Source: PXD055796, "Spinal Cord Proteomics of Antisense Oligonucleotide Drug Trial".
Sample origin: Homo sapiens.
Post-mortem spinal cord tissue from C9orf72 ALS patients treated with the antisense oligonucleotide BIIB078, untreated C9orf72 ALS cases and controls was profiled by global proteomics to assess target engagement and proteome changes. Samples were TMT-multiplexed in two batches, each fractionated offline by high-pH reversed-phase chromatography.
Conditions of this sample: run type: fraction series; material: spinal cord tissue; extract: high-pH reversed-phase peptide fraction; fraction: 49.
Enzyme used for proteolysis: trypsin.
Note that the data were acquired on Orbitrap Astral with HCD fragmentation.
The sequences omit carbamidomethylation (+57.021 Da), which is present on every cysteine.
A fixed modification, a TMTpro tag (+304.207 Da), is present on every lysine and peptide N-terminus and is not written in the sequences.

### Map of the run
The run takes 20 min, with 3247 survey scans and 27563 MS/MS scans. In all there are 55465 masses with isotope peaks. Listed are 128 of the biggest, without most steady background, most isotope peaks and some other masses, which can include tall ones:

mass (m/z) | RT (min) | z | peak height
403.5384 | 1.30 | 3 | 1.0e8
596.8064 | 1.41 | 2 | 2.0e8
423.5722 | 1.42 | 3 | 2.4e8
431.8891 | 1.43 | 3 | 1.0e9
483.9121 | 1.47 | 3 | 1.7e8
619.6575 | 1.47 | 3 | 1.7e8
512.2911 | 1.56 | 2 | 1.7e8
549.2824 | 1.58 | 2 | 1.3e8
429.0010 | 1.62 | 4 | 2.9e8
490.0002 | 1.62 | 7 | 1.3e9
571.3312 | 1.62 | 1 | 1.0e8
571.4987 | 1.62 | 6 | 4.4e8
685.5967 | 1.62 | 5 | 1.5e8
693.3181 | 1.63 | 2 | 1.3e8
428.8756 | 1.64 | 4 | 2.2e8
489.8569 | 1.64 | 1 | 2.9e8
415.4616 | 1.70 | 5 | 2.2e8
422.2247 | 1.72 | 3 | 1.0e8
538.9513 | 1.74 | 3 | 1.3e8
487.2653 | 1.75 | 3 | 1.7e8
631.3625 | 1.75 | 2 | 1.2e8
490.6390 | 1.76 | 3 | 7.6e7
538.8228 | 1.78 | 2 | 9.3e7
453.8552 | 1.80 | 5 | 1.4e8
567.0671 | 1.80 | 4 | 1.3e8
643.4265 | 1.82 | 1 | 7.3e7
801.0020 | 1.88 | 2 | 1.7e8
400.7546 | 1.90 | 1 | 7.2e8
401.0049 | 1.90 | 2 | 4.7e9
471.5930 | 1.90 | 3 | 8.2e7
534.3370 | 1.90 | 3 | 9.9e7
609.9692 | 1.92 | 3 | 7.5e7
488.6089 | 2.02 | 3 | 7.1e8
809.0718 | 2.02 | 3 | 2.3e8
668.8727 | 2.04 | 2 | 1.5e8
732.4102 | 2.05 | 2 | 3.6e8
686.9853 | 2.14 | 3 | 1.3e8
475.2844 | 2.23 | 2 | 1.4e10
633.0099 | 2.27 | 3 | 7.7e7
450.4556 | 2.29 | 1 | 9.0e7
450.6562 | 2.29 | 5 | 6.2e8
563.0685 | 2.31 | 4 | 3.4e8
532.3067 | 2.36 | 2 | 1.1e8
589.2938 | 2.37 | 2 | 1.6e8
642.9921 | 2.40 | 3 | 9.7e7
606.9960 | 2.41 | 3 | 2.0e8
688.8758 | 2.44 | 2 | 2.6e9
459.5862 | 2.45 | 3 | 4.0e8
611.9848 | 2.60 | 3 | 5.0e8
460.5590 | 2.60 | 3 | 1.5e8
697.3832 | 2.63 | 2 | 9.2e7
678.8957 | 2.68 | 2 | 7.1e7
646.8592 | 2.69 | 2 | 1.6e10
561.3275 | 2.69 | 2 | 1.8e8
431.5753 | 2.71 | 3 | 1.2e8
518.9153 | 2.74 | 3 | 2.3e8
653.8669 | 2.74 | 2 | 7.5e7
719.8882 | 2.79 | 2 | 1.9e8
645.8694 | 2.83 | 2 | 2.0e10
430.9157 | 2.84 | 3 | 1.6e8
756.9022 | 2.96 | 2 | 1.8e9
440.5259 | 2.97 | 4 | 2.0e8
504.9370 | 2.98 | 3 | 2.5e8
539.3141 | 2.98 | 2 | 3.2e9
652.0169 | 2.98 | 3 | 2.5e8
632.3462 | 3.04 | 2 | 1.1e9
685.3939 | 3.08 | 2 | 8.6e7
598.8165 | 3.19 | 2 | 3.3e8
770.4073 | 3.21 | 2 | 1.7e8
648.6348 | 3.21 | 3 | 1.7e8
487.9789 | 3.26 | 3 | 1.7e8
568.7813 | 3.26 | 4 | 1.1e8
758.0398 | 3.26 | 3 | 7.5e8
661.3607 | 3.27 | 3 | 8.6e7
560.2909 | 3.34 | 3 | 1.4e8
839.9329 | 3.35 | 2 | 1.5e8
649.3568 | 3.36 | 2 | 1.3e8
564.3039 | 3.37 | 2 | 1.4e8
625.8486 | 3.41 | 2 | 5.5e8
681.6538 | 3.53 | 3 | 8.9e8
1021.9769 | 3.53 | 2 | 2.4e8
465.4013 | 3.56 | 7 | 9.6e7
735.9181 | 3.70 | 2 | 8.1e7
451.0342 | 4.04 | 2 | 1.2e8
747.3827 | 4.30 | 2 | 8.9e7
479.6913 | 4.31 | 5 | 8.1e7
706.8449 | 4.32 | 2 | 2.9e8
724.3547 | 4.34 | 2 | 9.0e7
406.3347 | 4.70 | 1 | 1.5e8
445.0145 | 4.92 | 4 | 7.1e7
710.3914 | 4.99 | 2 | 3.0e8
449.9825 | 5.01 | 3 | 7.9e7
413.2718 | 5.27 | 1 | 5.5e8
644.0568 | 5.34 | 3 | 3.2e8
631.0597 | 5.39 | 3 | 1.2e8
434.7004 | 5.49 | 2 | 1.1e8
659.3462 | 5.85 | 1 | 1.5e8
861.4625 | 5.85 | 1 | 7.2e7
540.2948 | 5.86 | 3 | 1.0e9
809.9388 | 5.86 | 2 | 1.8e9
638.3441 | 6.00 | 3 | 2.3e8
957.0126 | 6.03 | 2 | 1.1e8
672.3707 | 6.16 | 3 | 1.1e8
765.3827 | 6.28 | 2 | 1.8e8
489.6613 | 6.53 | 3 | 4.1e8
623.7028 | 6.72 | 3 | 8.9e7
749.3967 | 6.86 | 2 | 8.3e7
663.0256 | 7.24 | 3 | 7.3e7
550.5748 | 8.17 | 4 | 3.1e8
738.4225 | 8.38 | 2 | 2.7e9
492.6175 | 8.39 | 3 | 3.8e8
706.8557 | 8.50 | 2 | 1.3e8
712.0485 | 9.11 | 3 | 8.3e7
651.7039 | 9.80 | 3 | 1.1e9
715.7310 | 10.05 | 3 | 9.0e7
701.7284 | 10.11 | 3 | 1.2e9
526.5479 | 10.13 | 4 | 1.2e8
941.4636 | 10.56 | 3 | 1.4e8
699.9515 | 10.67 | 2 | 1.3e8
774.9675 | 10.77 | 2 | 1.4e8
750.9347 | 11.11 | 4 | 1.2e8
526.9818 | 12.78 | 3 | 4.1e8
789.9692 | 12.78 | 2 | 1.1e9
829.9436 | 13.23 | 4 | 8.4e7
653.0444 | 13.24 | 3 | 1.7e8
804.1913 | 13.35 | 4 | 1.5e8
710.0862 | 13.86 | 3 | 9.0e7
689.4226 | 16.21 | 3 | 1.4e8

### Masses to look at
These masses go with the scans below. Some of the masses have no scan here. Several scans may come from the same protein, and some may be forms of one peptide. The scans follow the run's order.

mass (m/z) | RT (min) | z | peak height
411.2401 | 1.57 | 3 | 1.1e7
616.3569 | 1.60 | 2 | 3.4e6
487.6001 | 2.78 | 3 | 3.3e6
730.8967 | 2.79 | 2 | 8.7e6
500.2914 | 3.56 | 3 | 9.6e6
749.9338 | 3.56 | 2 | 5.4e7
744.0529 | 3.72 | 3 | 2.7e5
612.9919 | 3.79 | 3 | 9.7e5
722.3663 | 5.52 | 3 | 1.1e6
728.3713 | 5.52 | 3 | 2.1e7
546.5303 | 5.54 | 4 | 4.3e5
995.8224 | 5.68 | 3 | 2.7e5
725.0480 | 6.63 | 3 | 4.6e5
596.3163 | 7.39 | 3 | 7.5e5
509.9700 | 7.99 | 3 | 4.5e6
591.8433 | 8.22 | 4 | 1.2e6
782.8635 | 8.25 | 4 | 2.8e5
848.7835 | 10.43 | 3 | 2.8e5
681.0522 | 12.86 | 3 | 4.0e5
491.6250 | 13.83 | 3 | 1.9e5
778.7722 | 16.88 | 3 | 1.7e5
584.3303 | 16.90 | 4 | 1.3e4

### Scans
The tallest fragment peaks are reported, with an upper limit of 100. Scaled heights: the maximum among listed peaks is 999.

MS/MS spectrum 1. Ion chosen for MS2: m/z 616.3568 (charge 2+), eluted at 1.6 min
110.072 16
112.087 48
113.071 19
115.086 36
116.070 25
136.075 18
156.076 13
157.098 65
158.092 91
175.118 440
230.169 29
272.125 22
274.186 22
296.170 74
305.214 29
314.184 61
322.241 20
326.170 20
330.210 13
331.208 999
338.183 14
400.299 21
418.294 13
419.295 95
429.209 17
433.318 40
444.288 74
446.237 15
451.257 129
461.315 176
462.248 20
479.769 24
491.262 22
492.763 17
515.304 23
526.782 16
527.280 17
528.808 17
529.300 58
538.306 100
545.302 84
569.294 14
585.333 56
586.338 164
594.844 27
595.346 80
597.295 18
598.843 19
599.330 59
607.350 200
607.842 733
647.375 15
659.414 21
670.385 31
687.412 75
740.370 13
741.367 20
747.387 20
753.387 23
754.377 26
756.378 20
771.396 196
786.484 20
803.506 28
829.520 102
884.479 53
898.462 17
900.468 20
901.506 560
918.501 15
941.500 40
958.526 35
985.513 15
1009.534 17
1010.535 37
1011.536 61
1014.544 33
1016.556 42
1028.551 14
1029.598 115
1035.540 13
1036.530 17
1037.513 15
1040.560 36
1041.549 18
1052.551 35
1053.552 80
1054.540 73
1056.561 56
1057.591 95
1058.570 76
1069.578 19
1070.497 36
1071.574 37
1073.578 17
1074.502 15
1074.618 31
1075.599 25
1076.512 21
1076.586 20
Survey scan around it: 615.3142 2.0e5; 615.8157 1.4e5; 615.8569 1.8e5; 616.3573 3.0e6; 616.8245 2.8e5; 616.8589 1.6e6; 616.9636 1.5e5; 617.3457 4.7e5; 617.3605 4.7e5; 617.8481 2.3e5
Sequences that fit:
#1 RPEVDGVR, 99%
From: Putative hydrolase DDAH2 (DDAH2, O95865)
Interpreted peaks: y1+ +R (175.118); y2+ +V (274.186); y3+ +G (331.208); y4+ +D (446.237); y5+ +V (545.302); y7+ +PE (771.396); b1+ +R (461.315); b3+ +PE (687.412); b4+ +V (786.484); b5+ +D (901.506); b5++ (451.257); b6+ +G (958.526); b6++ (479.769); b7+ +V (1057.591); b7++ (529.300); y1-NH3+ (158.092); y3-NH3+ (314.184); y4-NH3+ (429.209); y7-H2O+ (753.387); y7-NH3+ (754.377); b3-NH3+ (670.385); b5-NH3+ (884.479); b6-NH3+ (941.500); b7-NH3+ (1040.560); a1+ (433.318); a3+ (659.414); a7+ (1029.598); prec-H2O++ (607.350); prec-NH3++ (607.842); internal GV (157.098); internal VDG (272.125); internal PEV (326.170); immonium R-NH3 (112.087); cleaved tag (305.214)

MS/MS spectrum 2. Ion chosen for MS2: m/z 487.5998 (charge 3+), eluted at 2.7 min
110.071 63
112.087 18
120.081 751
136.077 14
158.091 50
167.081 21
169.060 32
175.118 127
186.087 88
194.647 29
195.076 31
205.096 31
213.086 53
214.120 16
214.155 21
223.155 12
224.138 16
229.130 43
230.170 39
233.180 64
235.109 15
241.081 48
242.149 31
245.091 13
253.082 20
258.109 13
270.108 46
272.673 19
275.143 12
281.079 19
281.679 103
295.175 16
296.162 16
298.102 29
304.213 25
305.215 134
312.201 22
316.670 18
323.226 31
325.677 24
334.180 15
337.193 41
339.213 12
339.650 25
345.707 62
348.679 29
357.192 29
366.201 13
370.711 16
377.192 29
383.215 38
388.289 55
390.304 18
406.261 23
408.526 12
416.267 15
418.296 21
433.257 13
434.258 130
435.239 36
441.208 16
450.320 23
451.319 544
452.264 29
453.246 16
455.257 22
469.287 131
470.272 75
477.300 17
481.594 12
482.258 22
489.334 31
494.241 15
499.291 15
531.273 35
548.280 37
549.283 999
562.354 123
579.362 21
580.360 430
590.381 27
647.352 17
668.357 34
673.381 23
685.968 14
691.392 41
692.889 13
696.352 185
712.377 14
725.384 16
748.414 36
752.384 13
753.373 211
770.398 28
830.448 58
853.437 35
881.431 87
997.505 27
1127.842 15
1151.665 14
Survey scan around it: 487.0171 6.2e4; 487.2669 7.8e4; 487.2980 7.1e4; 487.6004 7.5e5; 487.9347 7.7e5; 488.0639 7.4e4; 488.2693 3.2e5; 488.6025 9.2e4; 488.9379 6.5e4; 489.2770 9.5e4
Sequences that fit:
#1 EDFGQEK, 99%
From: Microtubule-associated protein 1B (MAP1B, P46821)
Interpreted peaks: y1+ +K (451.319); y2+ +E (580.360); b1+ +E (434.258); b2+ +D (549.283); b3+ +F (696.352); b4+ +G (753.373); b5+ +Q (881.431); y2-H2O+ (562.354); y2-H2O++ (281.679); y3-NH3+ (691.392); y3-H2O++ (345.707); y4-NH3+ (748.414); b2-H2O+ (531.273); a1+ (406.261); a3+ (668.357); a5+ (853.437); prec-H2O+++ (481.594); internal GQ-CO (158.091); internal GQ (186.087); internal FG (205.096); internal QE (258.109); immonium F (120.081); cleaved tag (305.215)

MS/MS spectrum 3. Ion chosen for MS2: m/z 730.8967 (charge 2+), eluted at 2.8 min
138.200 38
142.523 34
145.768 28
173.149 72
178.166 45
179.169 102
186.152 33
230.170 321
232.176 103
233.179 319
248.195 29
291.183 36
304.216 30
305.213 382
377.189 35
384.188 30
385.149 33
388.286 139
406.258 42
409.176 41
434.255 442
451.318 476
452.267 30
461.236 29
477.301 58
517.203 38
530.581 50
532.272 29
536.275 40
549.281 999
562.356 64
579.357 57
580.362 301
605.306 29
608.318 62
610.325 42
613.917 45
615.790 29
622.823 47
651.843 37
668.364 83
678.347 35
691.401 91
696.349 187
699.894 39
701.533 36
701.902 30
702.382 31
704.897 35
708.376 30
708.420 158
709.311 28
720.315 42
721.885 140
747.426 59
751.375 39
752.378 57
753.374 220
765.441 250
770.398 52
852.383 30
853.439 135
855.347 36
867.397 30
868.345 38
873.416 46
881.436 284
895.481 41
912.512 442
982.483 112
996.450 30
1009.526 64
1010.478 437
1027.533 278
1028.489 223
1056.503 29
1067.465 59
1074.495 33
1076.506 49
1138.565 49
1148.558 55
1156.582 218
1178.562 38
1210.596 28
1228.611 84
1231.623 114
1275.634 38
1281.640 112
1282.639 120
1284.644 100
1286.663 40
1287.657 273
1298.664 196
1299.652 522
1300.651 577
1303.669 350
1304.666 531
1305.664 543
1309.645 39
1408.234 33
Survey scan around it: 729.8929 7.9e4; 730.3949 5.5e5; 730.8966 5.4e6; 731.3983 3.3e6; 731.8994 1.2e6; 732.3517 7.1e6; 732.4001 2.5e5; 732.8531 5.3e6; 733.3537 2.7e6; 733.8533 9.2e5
Same neutral mass as scan 2, at another charge and at about the same time. Shared peaks include scan 2's b1+, b2+, b3+, b4+, b5+, y1+ and y2+.
Sequences that fit:
#1 EDFGQEK, 99%
From: Microtubule-associated protein 1B (MAP1B, P46821)
Interpreted peaks: y1+ +K (451.318); y2+ +E (580.362); y3+ +Q (708.420); y4+ +G (765.441); y5+ +F (912.512); y6+ +D (1027.533); b1+ +E (434.255); b2+ +D (549.281); b3+ +F (696.349); b4+ +G (753.374); b5+ +Q (881.436); b6+ +E (1010.478); y2-H2O+ (562.356); y3-NH3+ (691.401); y4-H2O+ (747.426); y5-NH3+ (895.481); y6-H2O+ (1009.526); b3-H2O+ (678.347); a1+ (406.258); a3+ (668.364); a5+ (853.439); a6+ (982.483); prec-H2O++ (721.885); cleaved tag (305.213)

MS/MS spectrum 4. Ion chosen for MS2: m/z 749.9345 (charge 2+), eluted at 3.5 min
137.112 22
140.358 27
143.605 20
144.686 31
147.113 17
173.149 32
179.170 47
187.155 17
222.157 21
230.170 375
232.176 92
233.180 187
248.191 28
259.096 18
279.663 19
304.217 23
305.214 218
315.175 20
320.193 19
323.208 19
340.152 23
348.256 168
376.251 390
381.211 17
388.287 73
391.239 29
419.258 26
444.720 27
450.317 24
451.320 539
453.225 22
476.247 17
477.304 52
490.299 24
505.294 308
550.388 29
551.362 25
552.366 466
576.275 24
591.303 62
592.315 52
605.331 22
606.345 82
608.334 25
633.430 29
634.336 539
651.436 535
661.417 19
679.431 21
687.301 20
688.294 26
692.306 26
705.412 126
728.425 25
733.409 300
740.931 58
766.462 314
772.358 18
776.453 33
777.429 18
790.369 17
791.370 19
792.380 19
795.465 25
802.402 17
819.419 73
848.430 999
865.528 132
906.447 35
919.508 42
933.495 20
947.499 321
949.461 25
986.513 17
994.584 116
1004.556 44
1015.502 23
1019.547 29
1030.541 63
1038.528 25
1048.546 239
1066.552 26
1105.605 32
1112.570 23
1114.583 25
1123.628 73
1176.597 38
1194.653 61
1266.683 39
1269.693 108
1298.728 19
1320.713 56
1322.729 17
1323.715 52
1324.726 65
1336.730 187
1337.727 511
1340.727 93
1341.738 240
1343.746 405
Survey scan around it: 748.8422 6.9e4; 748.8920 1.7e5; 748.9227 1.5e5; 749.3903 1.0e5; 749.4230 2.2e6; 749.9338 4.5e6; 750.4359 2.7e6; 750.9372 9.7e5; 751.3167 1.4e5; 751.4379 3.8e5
Sequences that fit:
#1 AEEVDVTK, 99%
From: Microtubule-associated protein 1B (MAP1B, P46821)
Interpreted peaks: y1+ +K (451.320); y2+ +T (552.366); y3+ +V (651.436); y4+ +D (766.462); y5+ +V (865.528); b1+ +A (376.251); b2+ +E (505.294); b3+ +E (634.336); b4+ +V (733.409); b5+ +D (848.430); b6+ +V (947.499); b7+ +T (1048.546); y3-H2O+ (633.430); y7-H2O+ (1105.605); b7-H2O+ (1030.541); a1+ (348.256); a3+ (606.345); a4+ (705.412); a6+ (919.508); prec-H2O++ (740.931); cleaved tag (305.214)

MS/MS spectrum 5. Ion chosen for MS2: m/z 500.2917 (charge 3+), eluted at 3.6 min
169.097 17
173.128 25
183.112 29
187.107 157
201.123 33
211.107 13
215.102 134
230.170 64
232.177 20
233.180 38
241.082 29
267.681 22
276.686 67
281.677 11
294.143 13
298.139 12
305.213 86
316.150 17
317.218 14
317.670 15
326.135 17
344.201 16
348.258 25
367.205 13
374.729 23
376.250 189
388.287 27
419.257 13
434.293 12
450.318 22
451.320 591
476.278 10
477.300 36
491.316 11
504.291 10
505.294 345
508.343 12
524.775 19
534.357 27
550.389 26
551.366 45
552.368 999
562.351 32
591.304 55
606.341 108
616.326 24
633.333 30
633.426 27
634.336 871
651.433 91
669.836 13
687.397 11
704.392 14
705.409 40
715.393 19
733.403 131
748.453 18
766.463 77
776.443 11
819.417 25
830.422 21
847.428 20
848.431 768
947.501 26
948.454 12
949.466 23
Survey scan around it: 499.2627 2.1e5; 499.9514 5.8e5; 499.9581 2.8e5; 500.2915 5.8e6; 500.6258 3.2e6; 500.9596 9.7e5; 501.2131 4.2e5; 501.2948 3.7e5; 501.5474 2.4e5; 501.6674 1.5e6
Same neutral mass as scan 4, in a different charge state and at about the same time. The peaks in common include scan 4's b3+, b4+, b5+, b6+, y1+, y2+, y3+ and y4+.
Sequences that fit:
#1 AEEVDVTK, 99%
From: Microtubule-associated protein 1B (MAP1B, P46821)
Interpreted peaks: y1+ +K (451.320); y2+ +T (552.368); y2++ (276.686); y3+ +V (651.433); y4+ +D (766.463); b1+ +A (376.250); b2+ +E (505.294); b3+ +E (634.336); b4+ +V (733.403); b5+ +D (848.431); b6+ +V (947.501); y1-NH3+ (434.293); y2-H2O+ (534.357); y2-H2O++ (267.681); y3-H2O+ (633.426); y3-H2O++ (317.218); y4-H2O+ (748.453); y4-H2O++ (374.729); b3-H2O+ (616.326); b4-H2O+ (715.393); b5-H2O+ (830.422); a1+ (348.258); a2+ (477.300); a3+ (606.341); a4+ (705.409); internal VT-CO (173.128); internal VT-H2O (183.112); internal VD-CO (187.107); internal VT (201.123); internal VD (215.102); internal DVT-H2O (298.139); internal DVT (316.150); cleaved tag (305.213)

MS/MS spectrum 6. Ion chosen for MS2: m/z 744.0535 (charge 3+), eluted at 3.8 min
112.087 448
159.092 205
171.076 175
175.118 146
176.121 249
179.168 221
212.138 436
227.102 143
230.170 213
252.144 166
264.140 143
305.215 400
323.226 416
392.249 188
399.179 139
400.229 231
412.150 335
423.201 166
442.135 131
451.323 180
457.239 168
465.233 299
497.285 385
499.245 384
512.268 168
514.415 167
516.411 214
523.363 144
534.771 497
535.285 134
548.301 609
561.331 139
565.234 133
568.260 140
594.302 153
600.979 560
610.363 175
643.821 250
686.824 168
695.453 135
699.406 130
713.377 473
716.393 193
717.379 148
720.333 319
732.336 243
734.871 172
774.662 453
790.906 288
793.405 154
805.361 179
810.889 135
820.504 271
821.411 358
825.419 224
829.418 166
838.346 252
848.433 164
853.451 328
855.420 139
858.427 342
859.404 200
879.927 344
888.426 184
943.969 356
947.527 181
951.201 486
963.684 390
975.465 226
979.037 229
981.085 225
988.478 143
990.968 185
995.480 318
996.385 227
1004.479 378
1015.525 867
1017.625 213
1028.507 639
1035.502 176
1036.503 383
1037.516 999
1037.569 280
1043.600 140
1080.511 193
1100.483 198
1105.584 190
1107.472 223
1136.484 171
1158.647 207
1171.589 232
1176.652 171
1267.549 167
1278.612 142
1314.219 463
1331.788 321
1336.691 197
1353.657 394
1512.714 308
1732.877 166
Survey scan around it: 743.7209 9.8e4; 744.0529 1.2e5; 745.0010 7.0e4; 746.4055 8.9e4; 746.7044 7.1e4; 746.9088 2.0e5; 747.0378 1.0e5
Sequences that fit:
#1 NDGEESTDRTPLLPGAPR isolated at M+1, 60%
From: Sialin (SLC17A5, Q9NRA2), if the peptide is right
Interpreted peaks: y1+ +R (175.118); y4+ +GAP (400.229); y5+ +P (497.285); y6+ +L (610.363); y8+ +PL (820.504); y16++ (848.433); b13+ (1732.877); b15++ +PG (943.969); b13-NH3++ (858.427); immonium R-NH3 (112.087); cleaved tag (305.215)

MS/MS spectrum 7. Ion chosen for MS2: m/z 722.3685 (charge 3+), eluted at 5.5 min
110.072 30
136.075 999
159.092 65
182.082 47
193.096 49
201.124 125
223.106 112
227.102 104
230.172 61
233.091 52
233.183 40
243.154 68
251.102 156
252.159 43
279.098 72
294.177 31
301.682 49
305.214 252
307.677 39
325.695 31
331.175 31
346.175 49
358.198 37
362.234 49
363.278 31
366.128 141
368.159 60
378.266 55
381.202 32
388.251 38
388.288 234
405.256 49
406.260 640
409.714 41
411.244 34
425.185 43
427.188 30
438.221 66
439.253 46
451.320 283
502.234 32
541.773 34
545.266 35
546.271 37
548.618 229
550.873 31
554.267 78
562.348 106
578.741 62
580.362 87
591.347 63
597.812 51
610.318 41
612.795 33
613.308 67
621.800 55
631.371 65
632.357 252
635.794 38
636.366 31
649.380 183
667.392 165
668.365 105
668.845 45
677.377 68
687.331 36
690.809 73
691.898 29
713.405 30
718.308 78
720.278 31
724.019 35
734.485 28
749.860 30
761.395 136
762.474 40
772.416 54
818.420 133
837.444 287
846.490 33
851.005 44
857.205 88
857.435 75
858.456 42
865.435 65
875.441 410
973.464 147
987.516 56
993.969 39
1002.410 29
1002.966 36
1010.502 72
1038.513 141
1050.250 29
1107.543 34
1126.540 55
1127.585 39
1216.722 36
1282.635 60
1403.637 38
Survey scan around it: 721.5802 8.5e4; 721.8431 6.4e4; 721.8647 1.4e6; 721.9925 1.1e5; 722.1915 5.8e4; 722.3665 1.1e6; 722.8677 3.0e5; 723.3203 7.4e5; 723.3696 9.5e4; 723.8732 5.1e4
Sequences that fit:
#1 TPEEGGYS(-h2o)YDISEK, 45%
#2 TPEEGGYSYDIS(-h2o)EK, 40%
These differ only in where the modification sits.
From: Microtubule-associated protein 1B (MAP1B, P46821)
Interpreted peaks for the first candidate: y1+ +K (451.320); y2+ +E (580.362); y3+ +S (667.392); y7+ (1127.585); b1+ +T (406.260); b3+ +PE (632.357); b4+ +E (761.395); b5+ +G (818.420); b6+ +G (875.441); b7+ +Y (1038.513); b8+ +S(-h2o) (1107.543); y2-H2O+ (562.348); y3-H2O+ (649.380); y4-H2O+ (762.474); y5-H2O++ (439.253); b6-H2O+ (857.435); a1+ (378.266); internal IS (201.124); internal PE (227.102); internal YS(-h2o) (233.091); internal YD-CO (251.102); internal YD (279.098); immonium Y (136.075); cleaved tag (305.214)

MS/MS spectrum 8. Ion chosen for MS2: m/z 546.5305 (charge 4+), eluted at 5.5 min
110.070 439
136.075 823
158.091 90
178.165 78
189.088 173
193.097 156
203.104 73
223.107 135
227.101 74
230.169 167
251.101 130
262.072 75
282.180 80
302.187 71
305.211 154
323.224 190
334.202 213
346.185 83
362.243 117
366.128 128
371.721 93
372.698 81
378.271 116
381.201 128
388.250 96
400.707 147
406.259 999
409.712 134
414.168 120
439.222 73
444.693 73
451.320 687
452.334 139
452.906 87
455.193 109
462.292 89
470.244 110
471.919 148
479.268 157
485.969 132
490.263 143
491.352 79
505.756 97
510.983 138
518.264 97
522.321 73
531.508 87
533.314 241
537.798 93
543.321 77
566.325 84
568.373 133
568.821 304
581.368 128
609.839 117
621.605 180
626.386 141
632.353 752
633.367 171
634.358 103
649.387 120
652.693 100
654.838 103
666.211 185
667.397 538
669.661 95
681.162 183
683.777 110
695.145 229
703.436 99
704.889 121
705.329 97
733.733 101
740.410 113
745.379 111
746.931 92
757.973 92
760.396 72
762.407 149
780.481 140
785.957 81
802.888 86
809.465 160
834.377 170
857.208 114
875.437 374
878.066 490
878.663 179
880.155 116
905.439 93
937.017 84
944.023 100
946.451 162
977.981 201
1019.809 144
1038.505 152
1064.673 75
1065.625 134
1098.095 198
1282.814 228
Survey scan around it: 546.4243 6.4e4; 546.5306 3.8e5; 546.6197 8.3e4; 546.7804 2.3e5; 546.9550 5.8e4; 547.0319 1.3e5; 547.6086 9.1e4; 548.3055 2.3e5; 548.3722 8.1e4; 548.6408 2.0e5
Sequences that fit:
#1 TPEEGGYSYDISEK, 99%
From: Microtubule-associated protein 1B (MAP1B, P46821)
Interpreted peaks: y1+ +K (451.320); y3+ +SE (667.397); y3++ (334.202); y4+ +I (780.481); y8++ (654.838); b1+ +T (406.259); b3+ +PE (632.353); b6+ +EGG (875.437); b7+ +Y (1038.505); y3-H2O+ (649.387); a1+ (378.271); internal SYD (366.128); internal YSY (414.168); immonium Y (136.075)

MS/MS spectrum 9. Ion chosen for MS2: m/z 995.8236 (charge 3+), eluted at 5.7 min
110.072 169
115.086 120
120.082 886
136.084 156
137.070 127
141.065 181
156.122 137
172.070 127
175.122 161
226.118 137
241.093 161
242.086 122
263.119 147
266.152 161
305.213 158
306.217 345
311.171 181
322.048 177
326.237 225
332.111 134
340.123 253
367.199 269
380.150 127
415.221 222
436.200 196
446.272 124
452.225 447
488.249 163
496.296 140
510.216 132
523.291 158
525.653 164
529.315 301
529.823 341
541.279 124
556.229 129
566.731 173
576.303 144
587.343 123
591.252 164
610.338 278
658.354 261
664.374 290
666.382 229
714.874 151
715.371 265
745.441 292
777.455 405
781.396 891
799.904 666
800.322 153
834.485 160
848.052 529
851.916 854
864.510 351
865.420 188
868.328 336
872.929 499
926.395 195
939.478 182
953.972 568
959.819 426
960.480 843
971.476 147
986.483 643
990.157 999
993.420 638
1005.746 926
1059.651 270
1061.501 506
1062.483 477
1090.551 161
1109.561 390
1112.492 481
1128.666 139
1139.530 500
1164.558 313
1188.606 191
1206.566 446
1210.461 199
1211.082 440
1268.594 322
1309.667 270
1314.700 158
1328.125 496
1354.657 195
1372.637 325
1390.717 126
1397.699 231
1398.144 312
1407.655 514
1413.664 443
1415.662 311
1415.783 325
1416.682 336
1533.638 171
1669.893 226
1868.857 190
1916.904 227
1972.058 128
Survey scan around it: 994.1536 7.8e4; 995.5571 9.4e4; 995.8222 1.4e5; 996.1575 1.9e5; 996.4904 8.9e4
Sequences that fit:
#1 ERPTPSLNN(deam)NCTTSEDSLVLYNR, 30%
#2 ERPTPSLN(deam)NNCTTSEDSLVLYNR, 25%
These differ only in where the modification sits.
From: Bifunctional glutamate/proline--tRNA ligase (EPRS1, P07814), if the peptide is right
Interpreted peaks for the first candidate: y3+ +YNR (452.225); y5+ +VL (664.374); y6+ +L (777.455); y7+ +S (864.510); y12+ (1397.699); b9+ (1314.700); b10++ +N (714.874); b16++ (1061.501); b19++ +SLV (1211.082); y9-H2O+ (1090.551); prec-NH3+++ (990.157); cleaved tag (305.213)

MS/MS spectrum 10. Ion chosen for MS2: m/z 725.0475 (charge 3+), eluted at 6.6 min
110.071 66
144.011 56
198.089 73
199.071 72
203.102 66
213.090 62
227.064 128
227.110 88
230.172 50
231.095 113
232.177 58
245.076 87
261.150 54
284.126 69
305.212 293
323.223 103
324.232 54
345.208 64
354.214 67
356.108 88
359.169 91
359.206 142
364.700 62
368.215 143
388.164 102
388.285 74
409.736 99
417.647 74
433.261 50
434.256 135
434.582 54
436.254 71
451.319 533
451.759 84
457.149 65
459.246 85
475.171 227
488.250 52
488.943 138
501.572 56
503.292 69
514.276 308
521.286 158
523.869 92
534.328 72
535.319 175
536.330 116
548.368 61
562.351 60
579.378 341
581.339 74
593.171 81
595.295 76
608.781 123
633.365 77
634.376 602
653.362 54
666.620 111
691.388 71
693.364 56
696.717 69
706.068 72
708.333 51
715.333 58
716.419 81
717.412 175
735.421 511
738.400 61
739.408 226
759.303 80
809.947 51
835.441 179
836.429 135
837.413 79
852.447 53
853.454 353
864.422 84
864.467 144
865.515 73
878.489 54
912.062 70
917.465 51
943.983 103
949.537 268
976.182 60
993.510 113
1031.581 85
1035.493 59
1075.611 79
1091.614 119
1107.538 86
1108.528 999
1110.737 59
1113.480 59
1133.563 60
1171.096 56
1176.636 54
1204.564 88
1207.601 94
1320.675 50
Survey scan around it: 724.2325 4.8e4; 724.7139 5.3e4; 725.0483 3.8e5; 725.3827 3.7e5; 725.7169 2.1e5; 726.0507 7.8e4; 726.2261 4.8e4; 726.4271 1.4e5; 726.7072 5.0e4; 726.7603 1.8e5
Sequences that fit:
#1 ESLTEEDVLNCQK, 99%
From: Integrator complex subunit 13 (INTS13, Q9NVM9)
Interpreted peaks: y1+ +K (451.319); y2+ +Q (579.378); y3+ +C (739.408); y4+ +N (853.454); b1+ +E (434.256); b2+ +S (521.286); b3+ +L (634.376); b4+ +T (735.421); b5+ +E (864.467); b6+ +E (993.510); b7+ +D (1108.528); b8+ +V (1207.601); b9+ +L (1320.675); y2-NH3+ (562.351); y4-H2O+ (835.441); y4-NH3+ (836.429); b4-H2O+ (717.412); internal LNC (388.164); internal TEED (475.171); cleaved tag (305.212)

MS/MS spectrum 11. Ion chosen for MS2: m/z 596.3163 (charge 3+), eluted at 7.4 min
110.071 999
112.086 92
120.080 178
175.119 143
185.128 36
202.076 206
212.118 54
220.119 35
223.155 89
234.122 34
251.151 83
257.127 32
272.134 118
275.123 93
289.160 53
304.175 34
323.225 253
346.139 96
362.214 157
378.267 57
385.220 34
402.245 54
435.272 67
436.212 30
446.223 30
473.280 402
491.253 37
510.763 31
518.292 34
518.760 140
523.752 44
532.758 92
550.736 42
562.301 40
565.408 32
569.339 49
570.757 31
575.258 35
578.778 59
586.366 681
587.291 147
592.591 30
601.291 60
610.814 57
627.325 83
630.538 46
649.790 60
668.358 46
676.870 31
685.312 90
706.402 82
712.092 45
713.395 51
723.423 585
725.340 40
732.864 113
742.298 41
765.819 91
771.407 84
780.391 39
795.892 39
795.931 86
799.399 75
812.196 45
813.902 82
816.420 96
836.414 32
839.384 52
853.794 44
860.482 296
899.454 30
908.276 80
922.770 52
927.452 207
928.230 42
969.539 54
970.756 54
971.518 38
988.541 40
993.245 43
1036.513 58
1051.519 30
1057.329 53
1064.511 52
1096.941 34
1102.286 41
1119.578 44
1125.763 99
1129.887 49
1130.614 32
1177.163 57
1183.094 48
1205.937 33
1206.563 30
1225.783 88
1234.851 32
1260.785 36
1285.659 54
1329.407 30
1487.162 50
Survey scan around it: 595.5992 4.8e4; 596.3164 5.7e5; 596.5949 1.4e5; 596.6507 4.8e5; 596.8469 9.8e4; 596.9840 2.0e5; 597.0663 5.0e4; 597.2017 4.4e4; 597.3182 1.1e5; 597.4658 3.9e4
Sequences that fit:
#1 FDTMQHHLALNR, 99%
From: Microtubule-associated protein 1B (MAP1B, P46821)
Interpreted peaks: y1+ +R (175.119); y2+ +N (289.160); y3+ +L (402.245); y4+ +A (473.280); y5+ +L (586.366); y6+ +H (723.423); y6++ (362.214); y7+ +H (860.482); y8+ +Q (988.541); y9+ +M (1119.578); y10++ +T (610.814); b3+ +FDT (668.358); b4+ +M (799.399); b5+ +Q (927.452); b6+ +H (1064.511); b6++ (532.758); b7++ +H (601.291); y2-NH3+ (272.134); y3-NH3+ (385.220); y5-NH3+ (569.339); y6-NH3+ (706.402); y8-NH3+ (971.518); b6-H2O++ (523.752); a5+ (899.454); a6+ (1036.513); internal LA (185.128); internal HL-CO (223.155); internal HL (251.151); internal HH (275.123); internal HLAL (435.272); immonium H (110.071); immonium R-NH3 (112.086); immonium F (120.080)

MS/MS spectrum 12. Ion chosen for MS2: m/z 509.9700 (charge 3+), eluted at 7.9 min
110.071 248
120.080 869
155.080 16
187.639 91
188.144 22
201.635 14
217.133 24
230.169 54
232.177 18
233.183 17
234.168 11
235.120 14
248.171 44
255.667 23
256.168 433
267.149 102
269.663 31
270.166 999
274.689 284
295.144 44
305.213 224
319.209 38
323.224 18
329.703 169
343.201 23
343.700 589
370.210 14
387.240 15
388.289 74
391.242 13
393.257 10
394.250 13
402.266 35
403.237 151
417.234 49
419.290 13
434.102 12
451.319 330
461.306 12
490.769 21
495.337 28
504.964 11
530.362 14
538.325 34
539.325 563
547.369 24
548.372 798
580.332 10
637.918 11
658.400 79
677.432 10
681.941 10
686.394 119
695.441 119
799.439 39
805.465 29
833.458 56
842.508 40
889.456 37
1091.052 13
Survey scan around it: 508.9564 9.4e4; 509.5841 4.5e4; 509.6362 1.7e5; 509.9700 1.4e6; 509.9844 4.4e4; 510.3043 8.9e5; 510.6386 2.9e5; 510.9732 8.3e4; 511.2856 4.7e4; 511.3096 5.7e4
Sequences that fit:
#1 PHFFFPK, 75%
Interpreted peaks: y1+ +K (451.319); y2+ +P (548.372); y2++ (274.689); y3+ +F (695.441); y4+ +F (842.508); b1+ +P (402.266); b2+ +H (539.325); b2++ (270.166); b3+ +F (686.394); b3++ (343.700); b4+ +F (833.458); b4++ (417.234); b5++ +F (490.769); y2-H2O+ (530.362); y3-H2O+ (677.432); a3+ (658.400); a4+ (805.465); internal FF-CO (267.149); internal FF (295.144); immonium H (110.071); immonium F (120.080); cleaved tag (305.213)

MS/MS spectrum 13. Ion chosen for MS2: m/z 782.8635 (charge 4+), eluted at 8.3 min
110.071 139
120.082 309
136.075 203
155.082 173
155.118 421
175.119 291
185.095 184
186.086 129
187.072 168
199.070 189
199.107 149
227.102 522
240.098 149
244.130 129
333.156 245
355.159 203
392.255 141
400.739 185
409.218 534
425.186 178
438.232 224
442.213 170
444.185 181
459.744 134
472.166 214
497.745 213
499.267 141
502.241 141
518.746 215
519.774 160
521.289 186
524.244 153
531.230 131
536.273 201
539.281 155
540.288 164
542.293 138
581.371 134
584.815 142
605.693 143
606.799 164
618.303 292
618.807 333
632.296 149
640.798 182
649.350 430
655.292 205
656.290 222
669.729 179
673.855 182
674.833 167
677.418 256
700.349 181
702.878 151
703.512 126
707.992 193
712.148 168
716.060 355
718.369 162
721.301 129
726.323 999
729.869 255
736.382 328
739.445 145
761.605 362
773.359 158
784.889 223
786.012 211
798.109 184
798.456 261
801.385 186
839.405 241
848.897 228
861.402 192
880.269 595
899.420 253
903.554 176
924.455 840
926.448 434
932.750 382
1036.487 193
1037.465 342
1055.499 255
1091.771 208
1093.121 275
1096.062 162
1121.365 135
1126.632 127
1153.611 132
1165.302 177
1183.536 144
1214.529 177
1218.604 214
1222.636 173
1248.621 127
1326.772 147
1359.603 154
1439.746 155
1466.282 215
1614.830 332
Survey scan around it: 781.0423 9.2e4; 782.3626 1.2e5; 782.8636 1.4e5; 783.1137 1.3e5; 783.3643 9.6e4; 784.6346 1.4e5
Sequences that fit:
#1 SEQSSM(ox)SIEFGQESPEQSLAMDFSR isolated at M+1, 95%
From: Microtubule-associated protein 1B (MAP1B, P46821)
Interpreted peaks: y1+ +R (175.119); y3+ +FS (409.218); y4+ +D (524.244); y5+ +M (655.292); y6+ +A (726.323); y7+ +L (839.405); y8+ +S (926.448); y10+ +EQ (1183.536); y11++ +P (640.798); b2+ +SE (521.289); b3+ +Q (649.350); b4+ +S (736.382); y6-NH3++ (355.159); y9-H2O+ (1036.487); y9-NH3+ (1037.465); y9-H2O++ (518.746); y11-NH3++ (632.296); y24-H2O++ (1359.603); b4-H2O+ (718.369); internal FGQ (333.156); immonium F (120.082); y5+ iso1 (656.290)

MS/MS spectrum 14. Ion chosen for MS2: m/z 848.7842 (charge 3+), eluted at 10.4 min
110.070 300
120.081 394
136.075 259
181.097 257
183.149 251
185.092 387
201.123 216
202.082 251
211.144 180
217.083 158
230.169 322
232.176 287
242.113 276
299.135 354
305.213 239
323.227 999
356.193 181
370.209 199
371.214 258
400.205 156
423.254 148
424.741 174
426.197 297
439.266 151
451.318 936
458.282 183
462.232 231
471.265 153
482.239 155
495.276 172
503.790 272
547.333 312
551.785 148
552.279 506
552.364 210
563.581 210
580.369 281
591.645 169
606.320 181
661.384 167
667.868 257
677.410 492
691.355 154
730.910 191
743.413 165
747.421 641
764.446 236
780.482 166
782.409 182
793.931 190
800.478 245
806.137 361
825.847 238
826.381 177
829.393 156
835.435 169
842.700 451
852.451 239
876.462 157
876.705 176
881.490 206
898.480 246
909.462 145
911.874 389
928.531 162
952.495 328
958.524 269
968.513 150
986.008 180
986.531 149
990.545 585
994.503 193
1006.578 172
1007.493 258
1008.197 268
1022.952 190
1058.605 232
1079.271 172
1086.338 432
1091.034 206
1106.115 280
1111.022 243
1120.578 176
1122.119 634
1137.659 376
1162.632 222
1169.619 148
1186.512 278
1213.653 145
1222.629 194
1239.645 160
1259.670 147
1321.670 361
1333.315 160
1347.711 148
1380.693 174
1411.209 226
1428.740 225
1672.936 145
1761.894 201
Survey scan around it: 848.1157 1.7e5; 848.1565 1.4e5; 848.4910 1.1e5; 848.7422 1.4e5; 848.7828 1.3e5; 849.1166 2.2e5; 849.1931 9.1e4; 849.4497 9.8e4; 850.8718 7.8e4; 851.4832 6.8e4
Sequences that fit:
#1 ELEAERSLMSSPEDLTK isolated at M+1, 30%
From: Microtubule-associated protein 1B (MAP1B, P46821), if the peptide is right
Interpreted peaks: y1+ +K (451.318); y2+ +T (552.364); y4+ +DL (780.482); y6+ +PE (1006.578); y6++ (503.790); b2+ +EL (547.333); b4+ +EA (747.421); b5+ +E (876.462); y6-NH3++ (495.276); y8-H2O+ (1162.632); b7-NH3++ (551.785); cleaved tag (305.213)

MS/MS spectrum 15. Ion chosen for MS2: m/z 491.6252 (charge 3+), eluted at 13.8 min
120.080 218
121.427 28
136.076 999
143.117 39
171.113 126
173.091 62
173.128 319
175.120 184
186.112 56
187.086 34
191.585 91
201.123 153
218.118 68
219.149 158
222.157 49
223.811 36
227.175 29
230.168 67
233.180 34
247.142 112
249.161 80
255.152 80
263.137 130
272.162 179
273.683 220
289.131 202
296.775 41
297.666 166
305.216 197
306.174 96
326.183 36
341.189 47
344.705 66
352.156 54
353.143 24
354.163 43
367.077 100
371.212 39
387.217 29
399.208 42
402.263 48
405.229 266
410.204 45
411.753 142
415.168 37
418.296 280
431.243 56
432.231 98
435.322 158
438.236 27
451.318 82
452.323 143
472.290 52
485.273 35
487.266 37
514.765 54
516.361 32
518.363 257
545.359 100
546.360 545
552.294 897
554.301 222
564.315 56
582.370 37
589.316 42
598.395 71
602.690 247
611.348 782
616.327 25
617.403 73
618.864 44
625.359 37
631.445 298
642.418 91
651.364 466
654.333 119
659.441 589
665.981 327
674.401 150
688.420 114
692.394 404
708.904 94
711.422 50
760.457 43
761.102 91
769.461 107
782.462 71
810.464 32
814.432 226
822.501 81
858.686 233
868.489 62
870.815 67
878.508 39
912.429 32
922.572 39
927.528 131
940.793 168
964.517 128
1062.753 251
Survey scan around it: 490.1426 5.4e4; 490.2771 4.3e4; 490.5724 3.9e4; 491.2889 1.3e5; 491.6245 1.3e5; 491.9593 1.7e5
Sequences that fit:
#1 LQLYVFVMR, 99%
From: Calcium-dependent secretion activator 1 (CADPS, Q9ULU8)
Interpreted peaks: y1+ +R (175.120); y3+ +VM (405.229); y4+ +F (552.294); y5+ +V (651.364); y5++ (326.183); y6+ +Y (814.432); y7+ +L (927.528); b1+ +L (418.296); b2+ +Q (546.360); b3+ +L (659.441); b4+ +Y (822.501); y2-NH3+ (289.131); y3-H2O+ (387.217); y6-NH3++ (399.208); b3-NH3+ (642.418); a2+ (518.363); a3+ (631.445); internal YV (263.137); internal YVF (410.204); immonium F (120.080); immonium Y (136.076); cleaved tag (305.216)

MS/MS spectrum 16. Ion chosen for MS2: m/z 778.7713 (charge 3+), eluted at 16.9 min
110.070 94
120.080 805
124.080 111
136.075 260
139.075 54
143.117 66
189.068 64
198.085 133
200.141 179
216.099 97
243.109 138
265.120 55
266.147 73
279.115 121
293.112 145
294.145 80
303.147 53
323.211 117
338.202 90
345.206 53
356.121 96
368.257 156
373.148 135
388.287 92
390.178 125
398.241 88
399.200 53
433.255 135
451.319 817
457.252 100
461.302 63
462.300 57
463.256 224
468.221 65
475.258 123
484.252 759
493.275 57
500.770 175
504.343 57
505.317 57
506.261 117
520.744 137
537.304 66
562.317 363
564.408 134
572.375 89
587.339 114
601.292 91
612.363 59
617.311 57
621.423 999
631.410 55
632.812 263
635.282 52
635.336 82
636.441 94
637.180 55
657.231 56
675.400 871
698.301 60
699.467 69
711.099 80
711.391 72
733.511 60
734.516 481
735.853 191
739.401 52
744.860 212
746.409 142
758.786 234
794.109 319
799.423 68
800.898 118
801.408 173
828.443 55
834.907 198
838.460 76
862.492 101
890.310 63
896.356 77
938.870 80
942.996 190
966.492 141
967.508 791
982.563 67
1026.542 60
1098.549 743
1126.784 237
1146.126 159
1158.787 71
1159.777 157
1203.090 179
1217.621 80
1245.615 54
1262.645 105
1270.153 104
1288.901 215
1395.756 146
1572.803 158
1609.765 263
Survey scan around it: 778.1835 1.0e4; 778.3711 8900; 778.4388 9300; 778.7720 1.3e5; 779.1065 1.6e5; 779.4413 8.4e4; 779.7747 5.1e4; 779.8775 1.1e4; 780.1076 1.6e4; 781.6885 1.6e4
Sequences that fit:
#1 EQLYEMFQNILGIK, 99%
From: Calcium-dependent secretion activator 1 (CADPS, Q9ULU8)
Interpreted peaks: y1+ +K (451.319); y2+ +I (564.408); y3+ +G (621.423); y4+ +L (734.516); b2+ +EQ (562.317); b3+ +L (675.400); b4+ +Y (838.460); b5+ +E (967.508); b6+ +M (1098.549); b7+ +F (1245.615); a7+ (1217.621); internal FQN (390.178); internal NILG (398.241); immonium F (120.080); immonium Y (136.075)

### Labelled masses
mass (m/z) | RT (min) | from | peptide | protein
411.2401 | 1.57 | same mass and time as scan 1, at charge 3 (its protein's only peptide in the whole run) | RPEVDGVR | DDAH2 (rests on one peptide)
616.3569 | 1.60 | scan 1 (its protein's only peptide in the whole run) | RPEVDGVR | DDAH2 (rests on one peptide)
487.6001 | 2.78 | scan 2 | EDFGQEK | MAP1B
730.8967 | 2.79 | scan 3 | EDFGQEK | MAP1B
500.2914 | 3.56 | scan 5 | AEEVDVTK | MAP1B
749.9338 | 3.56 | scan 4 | AEEVDVTK | MAP1B
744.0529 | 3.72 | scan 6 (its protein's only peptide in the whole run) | NDGEESTDRTPLLPGAPR isolated at M+1 (uncertain) | SLC17A5, if the peptide is right (rests on one peptide)
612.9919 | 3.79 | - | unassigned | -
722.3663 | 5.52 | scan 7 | TPEEGGYS(-h2o)YDISEK (site uncertain) | MAP1B
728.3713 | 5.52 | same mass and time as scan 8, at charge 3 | TPEEGGYSYDISEK | MAP1B
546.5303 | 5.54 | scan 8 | TPEEGGYSYDISEK | MAP1B
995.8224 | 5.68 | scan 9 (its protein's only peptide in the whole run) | ERPTPSLNN(deam)NCTTSEDSLVLYNR (only a guess) | EPRS1, if the peptide is right (rests on one peptide)
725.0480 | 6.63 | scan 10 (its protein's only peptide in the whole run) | ESLTEEDVLNCQK | INTS13 (rests on one peptide)
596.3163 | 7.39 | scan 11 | FDTMQHHLALNR | MAP1B
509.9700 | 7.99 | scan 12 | PHFFFPK (uncertain) | -
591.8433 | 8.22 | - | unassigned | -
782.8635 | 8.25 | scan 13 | SEQSSM(ox)SIEFGQESPEQSLAMDFSR isolated at M+1 | MAP1B
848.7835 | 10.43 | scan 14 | ELEAERSLMSSPEDLTK isolated at M+1 (only a guess) | MAP1B, if the peptide is right
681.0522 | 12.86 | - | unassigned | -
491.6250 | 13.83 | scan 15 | LQLYVFVMR | CADPS
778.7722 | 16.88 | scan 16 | EQLYEMFQNILGIK | CADPS
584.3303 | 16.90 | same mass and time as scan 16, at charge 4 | EQLYEMFQNILGIK | CADPS

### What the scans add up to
- Scans 2, 3, 4, 5, 7, 8, 11 and 13: 5 peptides of Microtubule-associated protein 1B (MAP1B, P46821). These scans cover residues 845-852, 1470-1476, 1640-1664, 1838-1849 and 1949-1962 of its 2468 residues. Scan 14 may belong here too.
- Scans 15 and 16: 2 peptides of Calcium-dependent secretion activator 1 (CADPS, Q9ULU8). These scans cover residues 119-127 and 271-284 of its 1353 residues.